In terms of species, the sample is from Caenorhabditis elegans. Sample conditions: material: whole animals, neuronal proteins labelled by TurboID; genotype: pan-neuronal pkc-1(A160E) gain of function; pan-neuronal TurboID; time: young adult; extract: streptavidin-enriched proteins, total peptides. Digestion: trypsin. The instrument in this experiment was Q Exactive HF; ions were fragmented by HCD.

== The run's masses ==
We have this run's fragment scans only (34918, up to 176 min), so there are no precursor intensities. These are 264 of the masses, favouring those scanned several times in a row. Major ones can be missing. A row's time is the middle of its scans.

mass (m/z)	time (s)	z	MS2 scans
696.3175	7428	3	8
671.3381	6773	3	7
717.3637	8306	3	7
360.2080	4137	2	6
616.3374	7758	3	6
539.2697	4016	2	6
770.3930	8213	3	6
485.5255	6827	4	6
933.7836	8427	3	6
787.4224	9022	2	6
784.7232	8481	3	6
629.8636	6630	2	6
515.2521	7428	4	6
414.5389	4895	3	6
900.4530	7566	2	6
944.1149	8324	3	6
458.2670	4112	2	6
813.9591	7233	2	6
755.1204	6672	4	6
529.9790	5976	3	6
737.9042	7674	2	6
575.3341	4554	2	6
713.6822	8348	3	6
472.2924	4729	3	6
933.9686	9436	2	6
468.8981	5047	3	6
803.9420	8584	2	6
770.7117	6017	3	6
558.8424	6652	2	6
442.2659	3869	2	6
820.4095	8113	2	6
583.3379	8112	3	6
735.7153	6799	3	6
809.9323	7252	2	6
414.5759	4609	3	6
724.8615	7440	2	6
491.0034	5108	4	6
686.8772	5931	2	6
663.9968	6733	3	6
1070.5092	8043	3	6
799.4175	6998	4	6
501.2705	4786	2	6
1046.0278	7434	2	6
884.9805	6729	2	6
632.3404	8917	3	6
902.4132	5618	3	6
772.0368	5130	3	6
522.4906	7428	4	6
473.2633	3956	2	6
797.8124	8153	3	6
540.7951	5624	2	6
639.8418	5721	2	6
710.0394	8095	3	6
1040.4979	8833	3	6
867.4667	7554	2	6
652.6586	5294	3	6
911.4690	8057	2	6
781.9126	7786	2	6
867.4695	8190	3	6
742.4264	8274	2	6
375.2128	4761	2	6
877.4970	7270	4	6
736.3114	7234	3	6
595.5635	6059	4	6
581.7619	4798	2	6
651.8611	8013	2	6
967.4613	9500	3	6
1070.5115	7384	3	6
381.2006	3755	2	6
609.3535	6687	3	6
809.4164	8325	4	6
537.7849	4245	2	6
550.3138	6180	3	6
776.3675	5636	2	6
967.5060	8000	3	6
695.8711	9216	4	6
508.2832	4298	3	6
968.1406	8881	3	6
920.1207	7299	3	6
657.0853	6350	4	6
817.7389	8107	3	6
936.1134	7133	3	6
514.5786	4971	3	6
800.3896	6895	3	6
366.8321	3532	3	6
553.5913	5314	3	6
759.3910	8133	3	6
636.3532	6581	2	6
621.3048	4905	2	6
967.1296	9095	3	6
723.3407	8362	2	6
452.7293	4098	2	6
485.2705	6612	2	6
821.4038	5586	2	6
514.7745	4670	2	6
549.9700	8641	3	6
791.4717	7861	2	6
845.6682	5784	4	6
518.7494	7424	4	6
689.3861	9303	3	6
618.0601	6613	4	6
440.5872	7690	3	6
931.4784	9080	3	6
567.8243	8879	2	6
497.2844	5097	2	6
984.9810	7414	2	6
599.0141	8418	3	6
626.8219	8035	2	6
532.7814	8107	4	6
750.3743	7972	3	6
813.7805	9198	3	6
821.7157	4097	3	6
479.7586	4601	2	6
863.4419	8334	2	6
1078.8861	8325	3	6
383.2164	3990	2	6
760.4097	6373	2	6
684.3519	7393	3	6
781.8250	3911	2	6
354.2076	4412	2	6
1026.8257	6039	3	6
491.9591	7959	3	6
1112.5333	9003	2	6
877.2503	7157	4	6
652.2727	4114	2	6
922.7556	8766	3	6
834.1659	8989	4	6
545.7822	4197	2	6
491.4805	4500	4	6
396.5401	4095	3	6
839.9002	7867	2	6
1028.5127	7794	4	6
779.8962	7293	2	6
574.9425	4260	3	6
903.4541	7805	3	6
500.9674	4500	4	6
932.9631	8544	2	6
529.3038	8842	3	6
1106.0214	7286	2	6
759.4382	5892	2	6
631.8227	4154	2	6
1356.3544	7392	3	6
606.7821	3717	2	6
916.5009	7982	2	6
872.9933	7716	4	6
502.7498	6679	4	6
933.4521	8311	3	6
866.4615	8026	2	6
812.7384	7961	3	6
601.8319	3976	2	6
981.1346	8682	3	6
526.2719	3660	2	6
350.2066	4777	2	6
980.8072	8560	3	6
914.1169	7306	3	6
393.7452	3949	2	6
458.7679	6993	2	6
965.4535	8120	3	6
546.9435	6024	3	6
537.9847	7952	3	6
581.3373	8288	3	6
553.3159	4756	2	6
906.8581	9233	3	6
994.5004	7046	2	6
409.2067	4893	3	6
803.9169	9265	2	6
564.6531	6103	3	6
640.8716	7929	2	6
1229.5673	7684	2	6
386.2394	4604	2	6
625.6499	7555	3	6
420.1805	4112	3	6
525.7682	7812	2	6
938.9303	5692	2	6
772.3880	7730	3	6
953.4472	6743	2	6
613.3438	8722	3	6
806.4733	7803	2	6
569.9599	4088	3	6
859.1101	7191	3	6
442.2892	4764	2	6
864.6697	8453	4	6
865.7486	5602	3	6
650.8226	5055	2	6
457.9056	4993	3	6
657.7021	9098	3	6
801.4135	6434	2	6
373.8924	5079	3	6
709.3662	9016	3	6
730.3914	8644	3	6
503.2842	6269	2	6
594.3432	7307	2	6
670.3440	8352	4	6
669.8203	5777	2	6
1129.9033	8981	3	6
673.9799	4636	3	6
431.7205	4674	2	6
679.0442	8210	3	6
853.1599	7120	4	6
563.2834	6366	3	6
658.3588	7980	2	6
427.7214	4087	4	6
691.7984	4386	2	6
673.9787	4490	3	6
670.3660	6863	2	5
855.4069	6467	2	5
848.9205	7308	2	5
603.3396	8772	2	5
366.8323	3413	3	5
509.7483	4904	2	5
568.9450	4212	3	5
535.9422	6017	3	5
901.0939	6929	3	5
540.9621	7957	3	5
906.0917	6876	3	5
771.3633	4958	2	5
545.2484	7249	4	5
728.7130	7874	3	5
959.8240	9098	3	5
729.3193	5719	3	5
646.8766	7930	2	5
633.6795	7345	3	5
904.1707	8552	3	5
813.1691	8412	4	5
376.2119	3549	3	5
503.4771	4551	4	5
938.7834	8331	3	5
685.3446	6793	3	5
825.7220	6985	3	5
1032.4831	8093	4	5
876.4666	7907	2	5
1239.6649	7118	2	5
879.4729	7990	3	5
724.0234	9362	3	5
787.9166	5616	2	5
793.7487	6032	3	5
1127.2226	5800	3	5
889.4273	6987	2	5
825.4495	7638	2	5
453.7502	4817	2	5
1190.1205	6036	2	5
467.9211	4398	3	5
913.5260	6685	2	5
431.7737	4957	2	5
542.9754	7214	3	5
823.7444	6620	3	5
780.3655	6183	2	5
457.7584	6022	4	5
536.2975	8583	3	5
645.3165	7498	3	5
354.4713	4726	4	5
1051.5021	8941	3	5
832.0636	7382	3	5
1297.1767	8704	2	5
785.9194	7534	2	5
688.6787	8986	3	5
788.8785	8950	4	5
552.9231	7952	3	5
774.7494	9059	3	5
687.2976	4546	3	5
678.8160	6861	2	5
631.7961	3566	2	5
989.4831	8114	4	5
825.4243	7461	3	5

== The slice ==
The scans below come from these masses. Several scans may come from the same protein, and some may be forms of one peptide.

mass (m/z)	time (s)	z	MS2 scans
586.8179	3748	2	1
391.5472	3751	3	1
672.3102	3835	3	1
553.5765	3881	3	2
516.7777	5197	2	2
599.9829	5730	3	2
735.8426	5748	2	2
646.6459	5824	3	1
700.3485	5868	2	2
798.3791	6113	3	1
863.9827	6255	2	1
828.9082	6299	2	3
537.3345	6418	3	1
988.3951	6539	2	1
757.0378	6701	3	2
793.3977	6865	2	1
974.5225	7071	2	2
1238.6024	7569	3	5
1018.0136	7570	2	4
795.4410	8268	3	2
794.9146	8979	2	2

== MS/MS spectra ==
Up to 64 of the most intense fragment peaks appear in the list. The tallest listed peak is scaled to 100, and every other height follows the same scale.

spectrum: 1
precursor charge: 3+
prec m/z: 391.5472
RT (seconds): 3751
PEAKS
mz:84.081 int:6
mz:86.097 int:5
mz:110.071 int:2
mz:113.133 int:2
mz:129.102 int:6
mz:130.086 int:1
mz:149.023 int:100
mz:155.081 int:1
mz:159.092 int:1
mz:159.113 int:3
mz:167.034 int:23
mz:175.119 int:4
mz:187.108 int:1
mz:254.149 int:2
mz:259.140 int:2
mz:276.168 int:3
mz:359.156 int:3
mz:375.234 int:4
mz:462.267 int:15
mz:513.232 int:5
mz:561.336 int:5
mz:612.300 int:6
Fragment matches:
  175.12 y1 +R
  276.17 y2 +T
  375.23 y3 +V
  462.27 y4 +S
  561.34 y5 +V
  359.16 b3 +KDD
  513.23 b5 +PG
  612.30 b6 +V
  259.14 y2-NH3
  254.15 internal PGV
  84.08 imm. K-NH3
Best hit: KDDPGVVSVTR, probability 99%
From: Transaldolase (tald-1, Q966C7)

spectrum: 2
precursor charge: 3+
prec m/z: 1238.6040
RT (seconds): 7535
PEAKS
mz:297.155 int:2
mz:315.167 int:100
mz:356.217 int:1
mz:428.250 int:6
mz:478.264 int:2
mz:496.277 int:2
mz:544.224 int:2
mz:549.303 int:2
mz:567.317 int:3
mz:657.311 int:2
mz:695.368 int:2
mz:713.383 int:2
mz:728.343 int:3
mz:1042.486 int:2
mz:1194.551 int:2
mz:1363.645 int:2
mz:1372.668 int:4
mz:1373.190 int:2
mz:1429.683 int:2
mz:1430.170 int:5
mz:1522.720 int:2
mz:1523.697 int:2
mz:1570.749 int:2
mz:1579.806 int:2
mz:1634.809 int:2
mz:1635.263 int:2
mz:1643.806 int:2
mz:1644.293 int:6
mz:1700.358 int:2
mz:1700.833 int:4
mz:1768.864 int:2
Fragment matches:
  315.17 y3 +PAQ
  428.25 y4 +I
  356.22 b3 +EIL
  713.38 b7
  1429.68 b27^2
  1522.72 b29^2 +GE
  297.16 y3-H2O
  1579.81 y15-H2O
  496.28 b5-H2O
  567.32 b6-H2O
  695.37 b7-H2O
  1363.65 b26-NH3^2
  1570.75 b30-NH3^2
  1635.26 b31-NH3^2
Best hit: EILGTAQSVGC[Carbamidomethyl]TIDGQHPHDIIESIAN[Deamidated]GEIEIPAQ, probability 55% or anything else, probability 45%
From: Large ribosomal subunit protein uL11 (rpl-12, P61866), if the peptide is right

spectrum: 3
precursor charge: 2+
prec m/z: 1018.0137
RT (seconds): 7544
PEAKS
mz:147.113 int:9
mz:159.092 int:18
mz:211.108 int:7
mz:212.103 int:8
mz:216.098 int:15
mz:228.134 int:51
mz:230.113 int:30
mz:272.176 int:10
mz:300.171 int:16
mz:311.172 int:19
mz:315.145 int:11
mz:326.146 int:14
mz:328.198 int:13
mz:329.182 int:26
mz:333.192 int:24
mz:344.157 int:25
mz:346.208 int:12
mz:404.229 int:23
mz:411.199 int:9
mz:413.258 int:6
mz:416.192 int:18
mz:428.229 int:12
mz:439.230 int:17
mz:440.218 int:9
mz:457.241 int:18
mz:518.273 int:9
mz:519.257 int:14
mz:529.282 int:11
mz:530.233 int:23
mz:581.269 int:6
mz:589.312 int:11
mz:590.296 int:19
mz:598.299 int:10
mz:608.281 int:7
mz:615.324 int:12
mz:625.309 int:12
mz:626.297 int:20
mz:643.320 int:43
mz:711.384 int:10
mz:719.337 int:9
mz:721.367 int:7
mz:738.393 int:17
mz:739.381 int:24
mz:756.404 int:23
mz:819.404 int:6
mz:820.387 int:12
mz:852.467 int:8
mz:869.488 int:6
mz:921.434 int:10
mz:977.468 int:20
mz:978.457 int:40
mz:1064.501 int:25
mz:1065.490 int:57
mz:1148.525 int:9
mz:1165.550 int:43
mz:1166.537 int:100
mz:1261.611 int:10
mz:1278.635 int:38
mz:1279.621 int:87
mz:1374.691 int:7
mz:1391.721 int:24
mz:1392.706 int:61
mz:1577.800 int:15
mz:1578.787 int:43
Fragment matches: -
Best hit: unknown
Seems to contain ions of: INTQWLLTSGTTEANAWK [z=2] - y1 147.11, b2 228.13, b3 329.18, y2 333.19, y3 404.23, b4 457.24, y4 518.27, y5 589.31, b5 643.32, b6 756.40, y7 819.40, b7 869.49, y9 977.47, y10 1064.50, y11 1165.55, y12 1278.64, y13 1391.72, y14 1577.80

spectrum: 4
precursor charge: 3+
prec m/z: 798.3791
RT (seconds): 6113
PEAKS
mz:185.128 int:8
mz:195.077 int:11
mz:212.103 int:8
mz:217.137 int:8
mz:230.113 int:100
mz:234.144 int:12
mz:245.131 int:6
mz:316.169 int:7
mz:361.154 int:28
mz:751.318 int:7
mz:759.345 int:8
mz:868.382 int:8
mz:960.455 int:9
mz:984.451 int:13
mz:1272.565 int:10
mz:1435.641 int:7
Fragment matches:
  234.14 y2 +SK
  759.35 y6
  984.45 y8 +PQ
  1272.57 y11 +SSN
  1435.64 y12 +Y
  868.38 y16^2
  960.46 y18^2 +AL
  230.11 b2 +TQ
  361.15 b3 +M
  212.10 b2-H2O
  185.13 internal LA
  217.14 internal ML-CO
  245.13 internal ML
  316.17 internal MLA
  751.32 internal PQHC[Carbamidomethyl]LD
Best hit: TQMLALASAAYSSNPQHC[Carbamidomethyl]LDSK, probability 90%
From: Fungal lipase-type domain-containing protein (CELE_F28H7.3, Q19891)

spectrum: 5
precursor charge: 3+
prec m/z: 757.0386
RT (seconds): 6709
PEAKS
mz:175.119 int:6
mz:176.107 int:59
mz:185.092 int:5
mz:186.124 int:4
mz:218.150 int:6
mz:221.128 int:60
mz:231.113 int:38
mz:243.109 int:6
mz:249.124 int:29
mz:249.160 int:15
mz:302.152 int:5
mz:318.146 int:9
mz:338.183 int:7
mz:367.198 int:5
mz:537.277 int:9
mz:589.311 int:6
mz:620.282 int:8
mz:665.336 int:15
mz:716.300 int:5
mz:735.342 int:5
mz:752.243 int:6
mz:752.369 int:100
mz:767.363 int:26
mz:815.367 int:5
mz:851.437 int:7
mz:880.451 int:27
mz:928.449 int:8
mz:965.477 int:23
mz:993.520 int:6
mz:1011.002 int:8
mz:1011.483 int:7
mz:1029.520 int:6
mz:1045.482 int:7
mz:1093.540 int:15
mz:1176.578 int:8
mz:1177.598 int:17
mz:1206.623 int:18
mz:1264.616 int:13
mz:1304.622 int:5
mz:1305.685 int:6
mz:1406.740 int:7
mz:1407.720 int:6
Fragment matches:
  175.12 y1 +R
  338.18 y2 +Y
  537.28 y4 +AQ
  665.34 y5 +Q
  752.37 y6 +S
  851.44 y7 +V
  965.48 y8 +N
  1093.54 y9 +Q
  1206.62 y10 +I
  1305.69 y11 +V
  1406.74 y12 +T
  1011.00 y18^2
  249.12 b2 +FT
  1176.58 b11
  1304.62 b12 +Q
  735.34 y6-NH3
  880.45 y15-H2O^2
  231.11 b2-H2O
  302.15 b3-H2O
  1045.48 b10-H2O
  221.13 a2
  243.11 internal QN
Best hit: FTAGDFSHTVIQNVSQAQYR, probability 99%
From: V-type proton ATPase subunit D (vha-14, P34462)

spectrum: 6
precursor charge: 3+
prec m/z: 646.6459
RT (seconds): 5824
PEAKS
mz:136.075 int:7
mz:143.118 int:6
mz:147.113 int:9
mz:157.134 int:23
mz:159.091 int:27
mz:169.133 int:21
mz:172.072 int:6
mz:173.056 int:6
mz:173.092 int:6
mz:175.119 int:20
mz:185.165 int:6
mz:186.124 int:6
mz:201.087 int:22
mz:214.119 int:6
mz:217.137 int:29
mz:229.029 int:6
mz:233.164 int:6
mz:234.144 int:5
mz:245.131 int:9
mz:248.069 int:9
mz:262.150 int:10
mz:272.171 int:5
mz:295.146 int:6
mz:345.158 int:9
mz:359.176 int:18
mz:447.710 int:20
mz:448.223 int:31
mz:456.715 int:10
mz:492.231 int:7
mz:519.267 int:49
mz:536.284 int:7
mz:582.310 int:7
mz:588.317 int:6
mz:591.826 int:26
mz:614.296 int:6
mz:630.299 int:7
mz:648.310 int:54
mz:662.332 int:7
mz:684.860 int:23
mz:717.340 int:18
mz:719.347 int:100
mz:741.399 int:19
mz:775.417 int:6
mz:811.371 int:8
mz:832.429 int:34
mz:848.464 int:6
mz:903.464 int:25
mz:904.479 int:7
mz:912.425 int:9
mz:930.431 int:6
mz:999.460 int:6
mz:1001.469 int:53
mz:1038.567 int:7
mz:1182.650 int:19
Fragment matches: -
Best hit: no reliable match

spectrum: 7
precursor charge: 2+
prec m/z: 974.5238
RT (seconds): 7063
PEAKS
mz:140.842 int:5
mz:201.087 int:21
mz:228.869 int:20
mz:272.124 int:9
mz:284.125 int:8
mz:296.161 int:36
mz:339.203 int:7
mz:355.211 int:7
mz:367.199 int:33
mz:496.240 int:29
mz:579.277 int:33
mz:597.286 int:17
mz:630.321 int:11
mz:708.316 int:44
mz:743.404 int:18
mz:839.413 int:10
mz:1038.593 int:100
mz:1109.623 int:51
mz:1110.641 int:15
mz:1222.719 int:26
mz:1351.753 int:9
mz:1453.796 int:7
Fragment matches:
  355.21 y3 +HAK
  630.32 y6 +STS
  743.40 y7 +L
  1038.59 y10 +PVV
  1109.62 y11 +A
  1222.72 y12 +L
  1351.75 y13 +E
  296.16 b3 +[Gln->pyro-Glu]-QLA
  367.20 b4 +A
  496.24 b5 +E
  597.29 b6 +T
  839.41 b8 +EL
  579.28 b6-H2O
  708.32 b7-H2O
  339.20 a4
  201.09 internal AE
  272.12 internal AAE
Best hit: [Gln->pyro-Glu]-QLAAETELAPVVLSTSHAK, probability 99%
From: Transaldolase (tald-1, Q966C7)

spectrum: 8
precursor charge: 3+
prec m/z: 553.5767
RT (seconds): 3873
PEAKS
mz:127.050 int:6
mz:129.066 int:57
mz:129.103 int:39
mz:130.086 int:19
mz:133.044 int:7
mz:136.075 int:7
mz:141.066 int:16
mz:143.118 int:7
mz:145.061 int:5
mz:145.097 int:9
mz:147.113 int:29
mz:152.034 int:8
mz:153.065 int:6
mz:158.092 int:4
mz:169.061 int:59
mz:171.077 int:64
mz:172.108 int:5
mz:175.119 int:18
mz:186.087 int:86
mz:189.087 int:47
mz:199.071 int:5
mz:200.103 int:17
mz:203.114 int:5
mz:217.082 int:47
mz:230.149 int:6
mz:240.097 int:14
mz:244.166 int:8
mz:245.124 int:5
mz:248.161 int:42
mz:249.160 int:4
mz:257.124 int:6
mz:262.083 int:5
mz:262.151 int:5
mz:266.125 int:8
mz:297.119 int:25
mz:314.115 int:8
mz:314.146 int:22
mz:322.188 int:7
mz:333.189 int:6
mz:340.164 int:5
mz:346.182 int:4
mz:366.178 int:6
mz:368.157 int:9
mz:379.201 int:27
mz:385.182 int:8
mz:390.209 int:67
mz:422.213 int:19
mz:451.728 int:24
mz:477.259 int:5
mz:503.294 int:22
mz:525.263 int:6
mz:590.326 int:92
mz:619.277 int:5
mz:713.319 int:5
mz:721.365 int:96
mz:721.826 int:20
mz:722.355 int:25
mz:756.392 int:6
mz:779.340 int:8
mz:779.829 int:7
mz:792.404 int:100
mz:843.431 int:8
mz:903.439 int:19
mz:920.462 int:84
Fragment matches:
  147.11 y1 +K
  248.16 y2 +T
  379.20 y3 +M
  756.39 y6 +TYI
  843.43 y7 +S
  422.21 y7^2
  721.83 y12^2
  779.34 y13^2 +D
  217.08 b2 +TD
  129.10 y1-H2O
  130.09 y1-NH3
  230.15 y2-H2O
  619.28 y10-NH3^2
  713.32 y12-NH3^2
  199.07 b2-H2O
  189.09 a2
  346.18 internal IMT
  133.04 imm. C(cam)
  136.08 imm. Y
Best hit: TDSTC[Carbamidomethyl]NHSTYIMTK, probability 99%
From: UPF0375 protein ule-4 (ule-4, O62053)
Likely also present: GQQAMSIGASR [z=2] - y1 175.12, b2 186.09, y2 262.15, b3 314.15, y3 333.19, b4 385.18, y4 390.21, y5 503.29, y6 590.33, y7 721.37, y8 792.40, y9 920.46

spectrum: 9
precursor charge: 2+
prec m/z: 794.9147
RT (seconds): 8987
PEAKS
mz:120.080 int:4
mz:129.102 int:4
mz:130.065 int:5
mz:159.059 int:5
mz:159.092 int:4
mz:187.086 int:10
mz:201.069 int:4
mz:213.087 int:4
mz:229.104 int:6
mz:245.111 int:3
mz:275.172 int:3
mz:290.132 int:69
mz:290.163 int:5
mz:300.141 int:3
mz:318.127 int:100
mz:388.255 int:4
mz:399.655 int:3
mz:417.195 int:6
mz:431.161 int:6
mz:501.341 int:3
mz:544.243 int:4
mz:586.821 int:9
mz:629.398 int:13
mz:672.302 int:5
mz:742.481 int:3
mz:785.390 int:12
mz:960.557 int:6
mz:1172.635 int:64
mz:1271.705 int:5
Fragment matches:
  275.17 y3 +GAK
  388.26 y4 +I
  501.34 y5 +L
  629.40 y7 +GA
  742.48 y8 +I
  960.56 y10 +SM
  1172.64 y12 +PD
  586.82 y12^2
  1271.71 y13 +V
  318.13 b2 +MW
  417.20 b3 +V
  129.10 y1-H2O
  290.13 a2
  213.09 internal PD
  431.16 internal PDSM
  544.24 internal PDSMI
  159.09 imm. W
Best hit: MWVPDSMIGALIGAK, probability 99%
From: K Homology domain-containing protein (imph-1, K8FE02)

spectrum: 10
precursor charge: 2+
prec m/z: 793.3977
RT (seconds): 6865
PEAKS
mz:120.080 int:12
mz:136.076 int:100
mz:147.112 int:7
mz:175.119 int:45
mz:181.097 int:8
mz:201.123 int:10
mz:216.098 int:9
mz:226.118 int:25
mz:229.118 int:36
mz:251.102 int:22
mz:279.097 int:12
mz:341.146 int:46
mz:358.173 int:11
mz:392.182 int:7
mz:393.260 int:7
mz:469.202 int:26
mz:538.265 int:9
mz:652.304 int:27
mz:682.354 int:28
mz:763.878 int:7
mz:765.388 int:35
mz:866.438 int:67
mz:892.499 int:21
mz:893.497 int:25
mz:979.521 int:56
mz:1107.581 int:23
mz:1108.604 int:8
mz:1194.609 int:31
Fragment matches:
  175.12 y1 +R
  538.27 y4 +TFD
  652.30 y5 +N
  765.39 y6 +L
  866.44 y7 +T
  979.52 y8 +L
  1107.58 y9 +Q
  1194.61 y10 +S
  229.12 b2 +ID
  392.18 b3 +Y
  201.12 a2
  216.10 internal SQ
  251.10 internal YS
  279.10 internal DY
  120.08 imm. F
  136.08 imm. Y
Best hit: IDYSQLTLNTFDR, probability 99%
From: BAI1-associated protein 3 (CELE_F54G2.1, A0A4V0IJX7)

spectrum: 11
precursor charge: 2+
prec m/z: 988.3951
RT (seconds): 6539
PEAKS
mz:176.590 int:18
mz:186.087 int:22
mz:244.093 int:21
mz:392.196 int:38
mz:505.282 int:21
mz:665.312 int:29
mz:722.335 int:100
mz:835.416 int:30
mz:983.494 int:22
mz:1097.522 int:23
Fragment matches:
  392.20 y3 +NMK
  505.28 y4 +I
  665.31 y5 +C[Carbamidomethyl]
  722.34 y6 +G
  835.42 y7 +L
  1097.52 y9 +DF
  186.09 b2 +AN
Best hit: ANSDDC[Carbamidomethyl]TDDFLGC[Carbamidomethyl]INMK, probability 90%
From: BAI1-associated protein 3 (CELE_F54G2.1, A0A4V0IJX7)

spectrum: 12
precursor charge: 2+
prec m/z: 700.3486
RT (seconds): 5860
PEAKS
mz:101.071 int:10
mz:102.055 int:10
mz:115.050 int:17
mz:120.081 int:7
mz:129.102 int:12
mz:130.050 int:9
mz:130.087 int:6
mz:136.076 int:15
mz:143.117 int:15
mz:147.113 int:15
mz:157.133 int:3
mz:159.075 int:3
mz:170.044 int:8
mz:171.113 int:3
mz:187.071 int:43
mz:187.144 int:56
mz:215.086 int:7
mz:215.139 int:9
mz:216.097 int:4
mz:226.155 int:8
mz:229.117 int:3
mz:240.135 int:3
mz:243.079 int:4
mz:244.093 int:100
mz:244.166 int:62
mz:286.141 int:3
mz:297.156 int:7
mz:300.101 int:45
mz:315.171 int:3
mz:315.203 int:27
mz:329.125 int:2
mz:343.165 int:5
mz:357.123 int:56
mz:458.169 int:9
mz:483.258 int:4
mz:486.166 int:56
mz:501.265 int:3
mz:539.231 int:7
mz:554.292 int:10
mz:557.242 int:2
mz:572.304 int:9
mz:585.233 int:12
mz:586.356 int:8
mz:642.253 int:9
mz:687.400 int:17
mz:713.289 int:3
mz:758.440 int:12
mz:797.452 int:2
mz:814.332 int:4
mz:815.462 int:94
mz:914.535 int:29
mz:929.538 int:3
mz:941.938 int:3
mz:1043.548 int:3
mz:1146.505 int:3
Fragment matches:
  147.11 y1 +K
  244.17 y2 +P
  315.20 y3 +A
  586.36 y6 +SAL
  687.40 y7 +T
  758.44 y8 +A
  815.46 y9 +G
  914.54 y10 +V
  243.08 b2 +C[Pyro-carbamidomethyl]V
  300.10 b3 +G
  357.12 b4 +G
  486.17 b5 +E
  585.23 b6 +V
  642.25 b7 +G
  713.29 b8 +A
  814.33 b9 +T
  129.10 y1-H2O
  130.09 y1-NH3
  226.16 y2-H2O
  797.45 y9-H2O
  215.09 a2
  458.17 a5
  557.24 a6
  115.05 internal GG
  159.08 internal SA
  187.07 internal GE
  229.12 internal EV
  244.09 internal GGE
  286.14 internal GEV
  102.06 imm. E
Best hit: C[Pyro-carbamidomethyl]VGGEVGATSALAPK, probability 75% or anything else, probability 25%
From: Large ribosomal subunit protein uL11 (rpl-12, P61866), if the peptide is right

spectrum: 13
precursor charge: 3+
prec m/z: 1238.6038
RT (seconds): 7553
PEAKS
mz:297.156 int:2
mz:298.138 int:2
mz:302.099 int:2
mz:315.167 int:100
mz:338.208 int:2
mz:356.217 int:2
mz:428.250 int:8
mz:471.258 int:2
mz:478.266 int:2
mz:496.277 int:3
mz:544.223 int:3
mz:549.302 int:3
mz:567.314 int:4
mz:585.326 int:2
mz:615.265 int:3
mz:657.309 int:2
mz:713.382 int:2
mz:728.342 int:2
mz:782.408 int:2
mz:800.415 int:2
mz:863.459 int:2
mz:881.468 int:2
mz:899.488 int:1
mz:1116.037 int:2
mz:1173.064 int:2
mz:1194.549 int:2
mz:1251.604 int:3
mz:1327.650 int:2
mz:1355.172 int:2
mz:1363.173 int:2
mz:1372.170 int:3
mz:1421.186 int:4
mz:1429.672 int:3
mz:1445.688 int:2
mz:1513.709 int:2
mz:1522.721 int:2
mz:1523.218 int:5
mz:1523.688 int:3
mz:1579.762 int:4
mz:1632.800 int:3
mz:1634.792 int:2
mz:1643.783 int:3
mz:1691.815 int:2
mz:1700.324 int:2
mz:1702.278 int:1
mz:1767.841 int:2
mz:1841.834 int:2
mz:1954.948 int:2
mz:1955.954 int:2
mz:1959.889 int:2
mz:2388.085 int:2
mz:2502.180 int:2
Fragment matches:
  315.17 y3 +PAQ
  428.25 y4 +I
  356.22 b3 +EIL
  585.33 b6 +GTA
  713.38 b7 +Q
  800.42 b8 +S
  899.49 b9 +V
  1445.69 b14
  1767.84 b17 +GQH
  1372.17 b26^2
  1429.67 b27^2 +N[Deamidated]
  1522.72 b29^2 +GE
  1643.78 b31^2 +IE
  1700.32 b32^2 +I
  297.16 y3-H2O
  298.14 y3-NH3
  338.21 b3-H2O
  496.28 b5-H2O
  567.31 b6-H2O
  782.41 b8-H2O
  881.47 b9-H2O
  1327.65 b25-H2O^2
  1363.17 b26-H2O^2
  1421.19 b27-NH3^2
  1513.71 b29-H2O^2
  1634.79 b31-H2O^2
  1691.82 b32-NH3^2
  302.10 internal N[Deamidated]GE
  1523.22 b29^2 isotope
Best hit: EILGTAQSVGC[Carbamidomethyl]TIDGQHPHDIIESIAN[Deamidated]GEIEIPAQ, probability 80% or anything else, probability 20%
From: Large ribosomal subunit protein uL11 (rpl-12, P61866), if the peptide is right

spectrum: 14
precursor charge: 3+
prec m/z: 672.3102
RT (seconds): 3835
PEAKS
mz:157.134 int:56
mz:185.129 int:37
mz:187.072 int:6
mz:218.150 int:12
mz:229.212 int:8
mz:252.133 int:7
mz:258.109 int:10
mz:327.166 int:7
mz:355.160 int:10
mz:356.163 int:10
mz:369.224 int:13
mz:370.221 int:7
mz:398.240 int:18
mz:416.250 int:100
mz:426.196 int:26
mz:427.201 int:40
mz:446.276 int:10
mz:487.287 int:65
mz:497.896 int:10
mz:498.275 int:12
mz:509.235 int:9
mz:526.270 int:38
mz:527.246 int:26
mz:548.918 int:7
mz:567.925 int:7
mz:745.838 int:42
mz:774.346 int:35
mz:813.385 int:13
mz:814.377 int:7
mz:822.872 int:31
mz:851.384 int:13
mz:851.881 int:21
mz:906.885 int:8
Fragment matches:
  369.22 y3 +PPR
  813.39 y7
  745.84 y14^2
  774.35 y15^2 +G
  822.87 y16^2 +P
  851.38 y17^2 +G
  567.93 y17^3
  185.13 b2 +AL
  157.13 a2
  252.13 internal PGP
  258.11 internal DAA
  851.88 y17^2 isotope
Best hit: ALEGPGPGEDAAHSENNPPR, probability 90%
From: V-type proton ATPase subunit D (vha-14, P34462)

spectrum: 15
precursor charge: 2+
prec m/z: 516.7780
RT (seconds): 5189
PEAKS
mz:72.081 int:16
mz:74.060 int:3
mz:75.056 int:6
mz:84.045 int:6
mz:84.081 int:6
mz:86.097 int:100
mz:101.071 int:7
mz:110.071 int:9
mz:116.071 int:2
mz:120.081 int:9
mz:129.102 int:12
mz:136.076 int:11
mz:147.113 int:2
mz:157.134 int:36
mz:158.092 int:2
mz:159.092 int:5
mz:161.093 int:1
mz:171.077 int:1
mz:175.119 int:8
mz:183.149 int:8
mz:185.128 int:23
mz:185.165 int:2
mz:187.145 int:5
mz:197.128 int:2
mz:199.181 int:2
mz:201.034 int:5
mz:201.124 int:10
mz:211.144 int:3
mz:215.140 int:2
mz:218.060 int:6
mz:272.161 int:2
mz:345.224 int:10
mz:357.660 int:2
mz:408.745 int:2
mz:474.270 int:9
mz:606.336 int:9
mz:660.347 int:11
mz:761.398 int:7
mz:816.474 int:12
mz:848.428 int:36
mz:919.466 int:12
Fragment matches:
  175.12 y1 +R
  345.22 y3 +GI
  474.27 y4 +E
  660.35 y5 +W
  761.40 y6 +T
  848.43 y7 +S
  919.47 y8 +A
  185.13 b2 +LA
  272.16 b3 +S
  158.09 y1-NH3
  157.13 a2
  74.06 imm. T
  84.05 imm. E-H2O
  86.10 imm. L/I
  159.09 imm. W
Best hit: LASTWEGIR, probability 99%
From: Transaldolase (tald-1, Q966C7)

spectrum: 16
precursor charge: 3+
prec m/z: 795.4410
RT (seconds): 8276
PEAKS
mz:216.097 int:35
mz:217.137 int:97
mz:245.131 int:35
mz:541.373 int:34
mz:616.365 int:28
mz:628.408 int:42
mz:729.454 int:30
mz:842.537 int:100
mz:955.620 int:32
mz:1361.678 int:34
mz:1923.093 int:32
Fragment matches:
  541.37 y5
  628.41 y6 +S
  842.54 y8 +TI
  955.62 y9 +L
  216.10 b2 +NT
Best hit: NTEEIKGLVGC[Carbamidomethyl]DLLTISPALLK, probability 60% or anything else, probability 40%
From: Transaldolase (tald-1, Q966C7), if the peptide is right

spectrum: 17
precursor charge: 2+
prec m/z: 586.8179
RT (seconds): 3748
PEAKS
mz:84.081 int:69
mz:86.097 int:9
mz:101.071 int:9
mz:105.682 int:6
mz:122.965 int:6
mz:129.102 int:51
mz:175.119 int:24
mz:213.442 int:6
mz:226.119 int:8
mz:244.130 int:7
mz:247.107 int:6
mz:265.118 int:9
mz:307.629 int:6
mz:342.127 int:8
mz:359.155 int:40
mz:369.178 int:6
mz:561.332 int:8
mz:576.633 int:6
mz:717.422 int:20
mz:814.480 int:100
Same neutral mass as scan 1, in a different charge state and at about the same time. Recurring here: scan 1's b3, y1 and y5.
Fragment matches:
  175.12 y1 +R
  561.33 y5
  717.42 y7 +GV
  814.48 y8 +P
  244.13 b2 +KD
  359.16 b3 +D
  226.12 b2-H2O
  342.13 b3-NH3
  369.18 internal DPGV
  84.08 imm. K-NH3
Best hit: KDDPGVVSVTR, probability 99%
From: Transaldolase (tald-1, Q966C7)

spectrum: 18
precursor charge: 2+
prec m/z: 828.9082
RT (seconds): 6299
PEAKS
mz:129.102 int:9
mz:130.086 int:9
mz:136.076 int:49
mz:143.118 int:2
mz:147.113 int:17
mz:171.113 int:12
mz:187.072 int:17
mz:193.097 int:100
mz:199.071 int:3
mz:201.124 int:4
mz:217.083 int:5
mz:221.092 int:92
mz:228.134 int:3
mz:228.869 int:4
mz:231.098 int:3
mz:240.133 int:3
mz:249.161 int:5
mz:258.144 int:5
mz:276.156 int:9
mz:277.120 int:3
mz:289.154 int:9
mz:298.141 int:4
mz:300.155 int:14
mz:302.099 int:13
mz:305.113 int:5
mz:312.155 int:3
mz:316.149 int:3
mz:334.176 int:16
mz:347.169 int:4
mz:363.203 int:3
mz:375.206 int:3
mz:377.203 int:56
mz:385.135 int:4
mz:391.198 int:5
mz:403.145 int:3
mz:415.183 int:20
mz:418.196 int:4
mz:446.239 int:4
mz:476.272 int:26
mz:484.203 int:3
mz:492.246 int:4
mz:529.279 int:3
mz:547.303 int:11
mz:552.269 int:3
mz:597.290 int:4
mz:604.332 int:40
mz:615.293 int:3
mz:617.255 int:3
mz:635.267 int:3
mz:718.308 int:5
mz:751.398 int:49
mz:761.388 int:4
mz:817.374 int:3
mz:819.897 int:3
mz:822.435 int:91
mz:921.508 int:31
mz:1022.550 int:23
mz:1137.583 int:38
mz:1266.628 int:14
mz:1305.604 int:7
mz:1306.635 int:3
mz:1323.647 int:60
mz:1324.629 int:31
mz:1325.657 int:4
Fragment matches:
  147.11 y1 +K
  276.16 y2 +E
  377.20 y3 +T
  476.27 y4 +V
  547.30 y5 +A
  604.33 y6 +G
  751.40 y7 +F
  822.44 y8 +A
  921.51 y9 +V
  1022.55 y10 +T
  1137.58 y11 +D
  1266.63 y12 +E
  1323.65 y13 +G
  221.09 b2 +GY
  334.18 b3 +L
  391.20 b4 +G
  635.27 b6 +ED
  129.10 y1-H2O
  130.09 y1-NH3
  258.14 y2-H2O
  617.26 b6-H2O
  718.31 b7-H2O
  817.37 b8-H2O
  193.10 a2
  363.20 a4
  819.90 precursor-H2O^2
  143.12 internal LG-CO
  171.11 internal LG
  187.07 internal GE
  199.07 internal DT-H2O
  201.12 internal TV
  217.08 internal DT
  228.13 internal GAV
  231.10 internal TE
  298.14 internal DTV-H2O
  300.16 internal LGE
  302.10 internal GED
  316.15 internal DTV
  347.17 internal AFGA
  375.21 internal VAFG
  403.15 internal GEDT
  415.18 internal LGED
  136.08 imm. Y
Best hit: GYLGEDTVAFGAVTEK, probability 99%
From: Peptidase A1 domain-containing protein (asp-5, O01532)

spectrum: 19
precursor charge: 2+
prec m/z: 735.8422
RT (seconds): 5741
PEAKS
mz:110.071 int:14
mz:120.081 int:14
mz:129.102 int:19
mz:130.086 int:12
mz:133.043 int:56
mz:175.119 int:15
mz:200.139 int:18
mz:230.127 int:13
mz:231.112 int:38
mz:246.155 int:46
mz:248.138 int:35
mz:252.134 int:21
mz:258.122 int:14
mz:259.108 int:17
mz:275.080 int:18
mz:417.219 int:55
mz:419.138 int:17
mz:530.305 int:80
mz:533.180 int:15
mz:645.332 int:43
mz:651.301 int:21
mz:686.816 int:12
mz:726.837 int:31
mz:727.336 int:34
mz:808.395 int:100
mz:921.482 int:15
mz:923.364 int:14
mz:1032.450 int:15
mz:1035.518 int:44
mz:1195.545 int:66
Fragment matches:
  175.12 y1 +R
  417.22 y4 +GGQ
  530.31 y5 +I
  645.33 y6 +D
  808.40 y7 +Y
  921.48 y8 +I
  1035.52 y9 +N
  1195.55 y10 +C[Carbamidomethyl]
  258.12 b2-H2O
  259.11 b2-NH3
  419.14 b3-NH3
  533.18 b4-NH3
  923.36 b7-H2O
  248.14 a2
  726.84 precursor-H2O^2
  727.34 precursor-NH3^2
  275.08 internal C[Carbamidomethyl]N
  120.08 imm. F
  133.04 imm. C(cam)
Best hit: QFC[Carbamidomethyl]NIYDIGGQR, probability 99%
From: Peptidase A1 domain-containing protein (asp-5, O01532)

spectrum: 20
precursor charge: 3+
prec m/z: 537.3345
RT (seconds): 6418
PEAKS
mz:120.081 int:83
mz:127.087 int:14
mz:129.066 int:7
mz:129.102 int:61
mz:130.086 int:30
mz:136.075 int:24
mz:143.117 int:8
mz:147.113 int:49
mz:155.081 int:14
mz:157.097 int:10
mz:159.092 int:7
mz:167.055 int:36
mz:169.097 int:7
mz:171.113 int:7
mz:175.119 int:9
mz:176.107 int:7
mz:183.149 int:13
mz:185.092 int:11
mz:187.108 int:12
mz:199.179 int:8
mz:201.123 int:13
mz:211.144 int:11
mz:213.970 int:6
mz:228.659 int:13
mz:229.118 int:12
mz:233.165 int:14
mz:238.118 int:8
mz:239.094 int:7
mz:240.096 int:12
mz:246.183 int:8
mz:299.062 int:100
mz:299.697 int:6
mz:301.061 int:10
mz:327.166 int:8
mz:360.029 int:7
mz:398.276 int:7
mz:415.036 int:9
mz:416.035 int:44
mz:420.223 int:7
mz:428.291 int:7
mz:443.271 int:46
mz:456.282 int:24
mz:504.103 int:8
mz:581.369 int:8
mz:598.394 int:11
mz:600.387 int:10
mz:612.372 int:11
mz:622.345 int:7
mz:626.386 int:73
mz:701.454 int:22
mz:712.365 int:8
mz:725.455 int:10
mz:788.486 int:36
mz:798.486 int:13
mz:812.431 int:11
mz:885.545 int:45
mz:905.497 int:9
Fragment matches:
  147.11 y1 +K
  246.18 y2 +V
  701.45 y7
  788.49 y8 +S
  885.55 y9 +P
  443.27 y9^2
  171.11 b2 +VA
  626.39 b6
  725.46 b7 +V
  129.10 y1-H2O
  130.09 y1-NH3
  143.12 a2
  598.39 a6
  327.17 internal PSAA
  456.28 internal KIDV
Best hit: VAKIDVVPSAASLIVK, probability 90%
From: Large ribosomal subunit protein uL11 (rpl-12, P61866)

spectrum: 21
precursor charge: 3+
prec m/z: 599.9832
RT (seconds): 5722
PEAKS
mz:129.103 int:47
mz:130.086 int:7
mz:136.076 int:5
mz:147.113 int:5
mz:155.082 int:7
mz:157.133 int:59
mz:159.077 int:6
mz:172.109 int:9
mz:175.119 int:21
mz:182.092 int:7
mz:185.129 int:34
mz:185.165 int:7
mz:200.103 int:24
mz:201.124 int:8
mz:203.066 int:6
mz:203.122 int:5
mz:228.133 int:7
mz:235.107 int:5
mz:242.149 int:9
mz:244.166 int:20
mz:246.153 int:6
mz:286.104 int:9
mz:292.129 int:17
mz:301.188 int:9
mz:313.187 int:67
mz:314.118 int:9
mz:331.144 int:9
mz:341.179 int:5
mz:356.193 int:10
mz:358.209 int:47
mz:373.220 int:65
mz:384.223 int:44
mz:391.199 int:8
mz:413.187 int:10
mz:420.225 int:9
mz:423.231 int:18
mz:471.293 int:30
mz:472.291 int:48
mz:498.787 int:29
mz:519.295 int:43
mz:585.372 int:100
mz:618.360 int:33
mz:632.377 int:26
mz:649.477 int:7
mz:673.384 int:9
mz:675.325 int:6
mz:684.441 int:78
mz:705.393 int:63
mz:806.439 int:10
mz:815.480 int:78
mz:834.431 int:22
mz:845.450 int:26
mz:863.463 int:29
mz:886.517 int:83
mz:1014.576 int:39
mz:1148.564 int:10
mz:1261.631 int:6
Fragment matches:
  147.11 y1 +K
  244.17 y2 +P
  301.19 y3 +G
  358.21 y4 +G
  471.29 y5 +L
  618.36 y6 +F
  705.39 y7 +S
  806.44 y8 +T
  863.46 y9 +G
  420.23 b3 +KYQ
  519.30 b4 +V
  632.38 b5 +I
  834.43 b7 +SD
  129.10 y1-H2O
  130.09 y1-NH3
  341.18 y4-NH3
  845.45 y9-H2O
  423.23 y9-H2O^2
  1148.56 y12-H2O
  1261.63 y13-H2O
  228.13 internal LGG
  391.20 internal YQV
  136.08 imm. Y
Best hit: KYQVISDTGTSFLGGPK, probability 99%
From: Peptidase A1 domain-containing protein (asp-5, O01532)
Likely also present: AIQAMVIVPTR [z=2] - y1 175.12, b2 185.13, b3 313.19, y3 373.22, b4 384.22, y4 472.29, y5 585.37, y6 684.44, y7 815.48, y8 886.52, y9 1014.58

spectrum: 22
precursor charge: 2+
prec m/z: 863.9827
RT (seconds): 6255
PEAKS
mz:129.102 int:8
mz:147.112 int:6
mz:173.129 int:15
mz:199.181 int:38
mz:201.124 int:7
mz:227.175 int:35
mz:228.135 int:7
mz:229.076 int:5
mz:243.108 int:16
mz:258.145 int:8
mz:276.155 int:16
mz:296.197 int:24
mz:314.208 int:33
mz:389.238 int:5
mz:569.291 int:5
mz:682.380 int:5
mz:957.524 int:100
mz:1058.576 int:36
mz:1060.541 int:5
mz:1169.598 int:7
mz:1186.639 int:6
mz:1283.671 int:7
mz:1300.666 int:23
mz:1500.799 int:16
Fragment matches:
  147.11 y1 +K
  276.16 y2 +E
  389.24 y3 +I
  957.52 y8
  1058.58 y9 +T
  1186.64 y10 +Q
  1300.67 y11 +N
  1500.80 y13 +SL
  227.18 b2 +IL
  314.21 b3 +S
  129.10 y1-H2O
  258.15 y2-H2O
  1169.60 y10-NH3
  1283.67 y11-NH3
  296.20 b3-H2O
  199.18 a2
  173.13 internal LS-CO
  201.12 internal LS
  228.14 internal LN
  243.11 internal NQ
  569.29 internal PTEQL
  682.38 internal PTEQLI
Best hit: ILSLNQTPTEQLIEK, probability 99%
From: BAI1-associated protein 3 (CELE_F54G2.1, A0A4V0IJX7)

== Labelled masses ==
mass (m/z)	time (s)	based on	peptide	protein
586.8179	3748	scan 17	KDDPGVVSVTR	tald-1
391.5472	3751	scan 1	KDDPGVVSVTR	tald-1
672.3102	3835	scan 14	ALEGPGPGEDAAHSENNPPR	vha-14
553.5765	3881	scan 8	TDSTC[Carbamidomethyl]NHSTYIMTK	ule-4
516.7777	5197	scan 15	LASTWEGIR	tald-1
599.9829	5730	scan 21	KYQVISDTGTSFLGGPK	asp-5
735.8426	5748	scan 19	QFC[Carbamidomethyl]NIYDIGGQR	asp-5
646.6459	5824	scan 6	unlabelled	-
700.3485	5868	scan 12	C[Pyro-carbamidomethyl]VGGEVGATSALAPK (uncertain)	rpl-12, if the peptide is right
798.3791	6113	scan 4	TQMLALASAAYSSNPQHC[Carbamidomethyl]LDSK	Fungal lipase-type domain-containing protein (Q19891)
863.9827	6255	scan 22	ILSLNQTPTEQLIEK	BAI1-associated protein 3 (A0A4V0IJX7)
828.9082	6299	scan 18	GYLGEDTVAFGAVTEK	asp-5
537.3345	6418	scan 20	VAKIDVVPSAASLIVK	rpl-12
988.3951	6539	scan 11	ANSDDC[Carbamidomethyl]TDDFLGC[Carbamidomethyl]INMK	BAI1-associated protein 3 (A0A4V0IJX7)
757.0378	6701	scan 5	FTAGDFSHTVIQNVSQAQYR	vha-14
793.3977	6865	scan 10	IDYSQLTLNTFDR	BAI1-associated protein 3 (A0A4V0IJX7)
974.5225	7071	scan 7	[Gln->pyro-Glu]-QLAAETELAPVVLSTSHAK	tald-1
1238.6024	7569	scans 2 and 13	EILGTAQSVGC[Carbamidomethyl]TIDGQHPHDIIESIAN[Deamidated]GEIEIPAQ (uncertain)	rpl-12, if the peptide is right
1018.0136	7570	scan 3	unlabelled	-
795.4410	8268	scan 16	NTEEIKGLVGC[Carbamidomethyl]DLLTISPALLK (uncertain)	tald-1, if the peptide is right
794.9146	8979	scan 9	MWVPDSMIGALIGAK	imph-1

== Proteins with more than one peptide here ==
- Scans 1, 7, 15 and 17: 3 peptides of Transaldolase (tald-1, Q966C7). These scans cover residues 132-140, 198-208 and 251-269 of its 319 residues. Scan 16 may belong here too.
- Scans 5 and 14: 2 peptides of V-type proton ATPase subunit D (vha-14, P34462). These scans cover residues 76-95 and 223-242 of its 257 residues.
- Scans 10, 11 and 22: 3 peptides of BAI1-associated protein 3 (CELE_F54G2.1, A0A4V0IJX7). These scans cover residues 326-342, 607-619 and 990-1004 of its 1193 residues.
- Scans 18, 19 and 21: 3 peptides of Peptidase A1 domain-containing protein (asp-5, O01532). These scans cover residues 140-155, 273-289 and 372-383 of its 393 residues.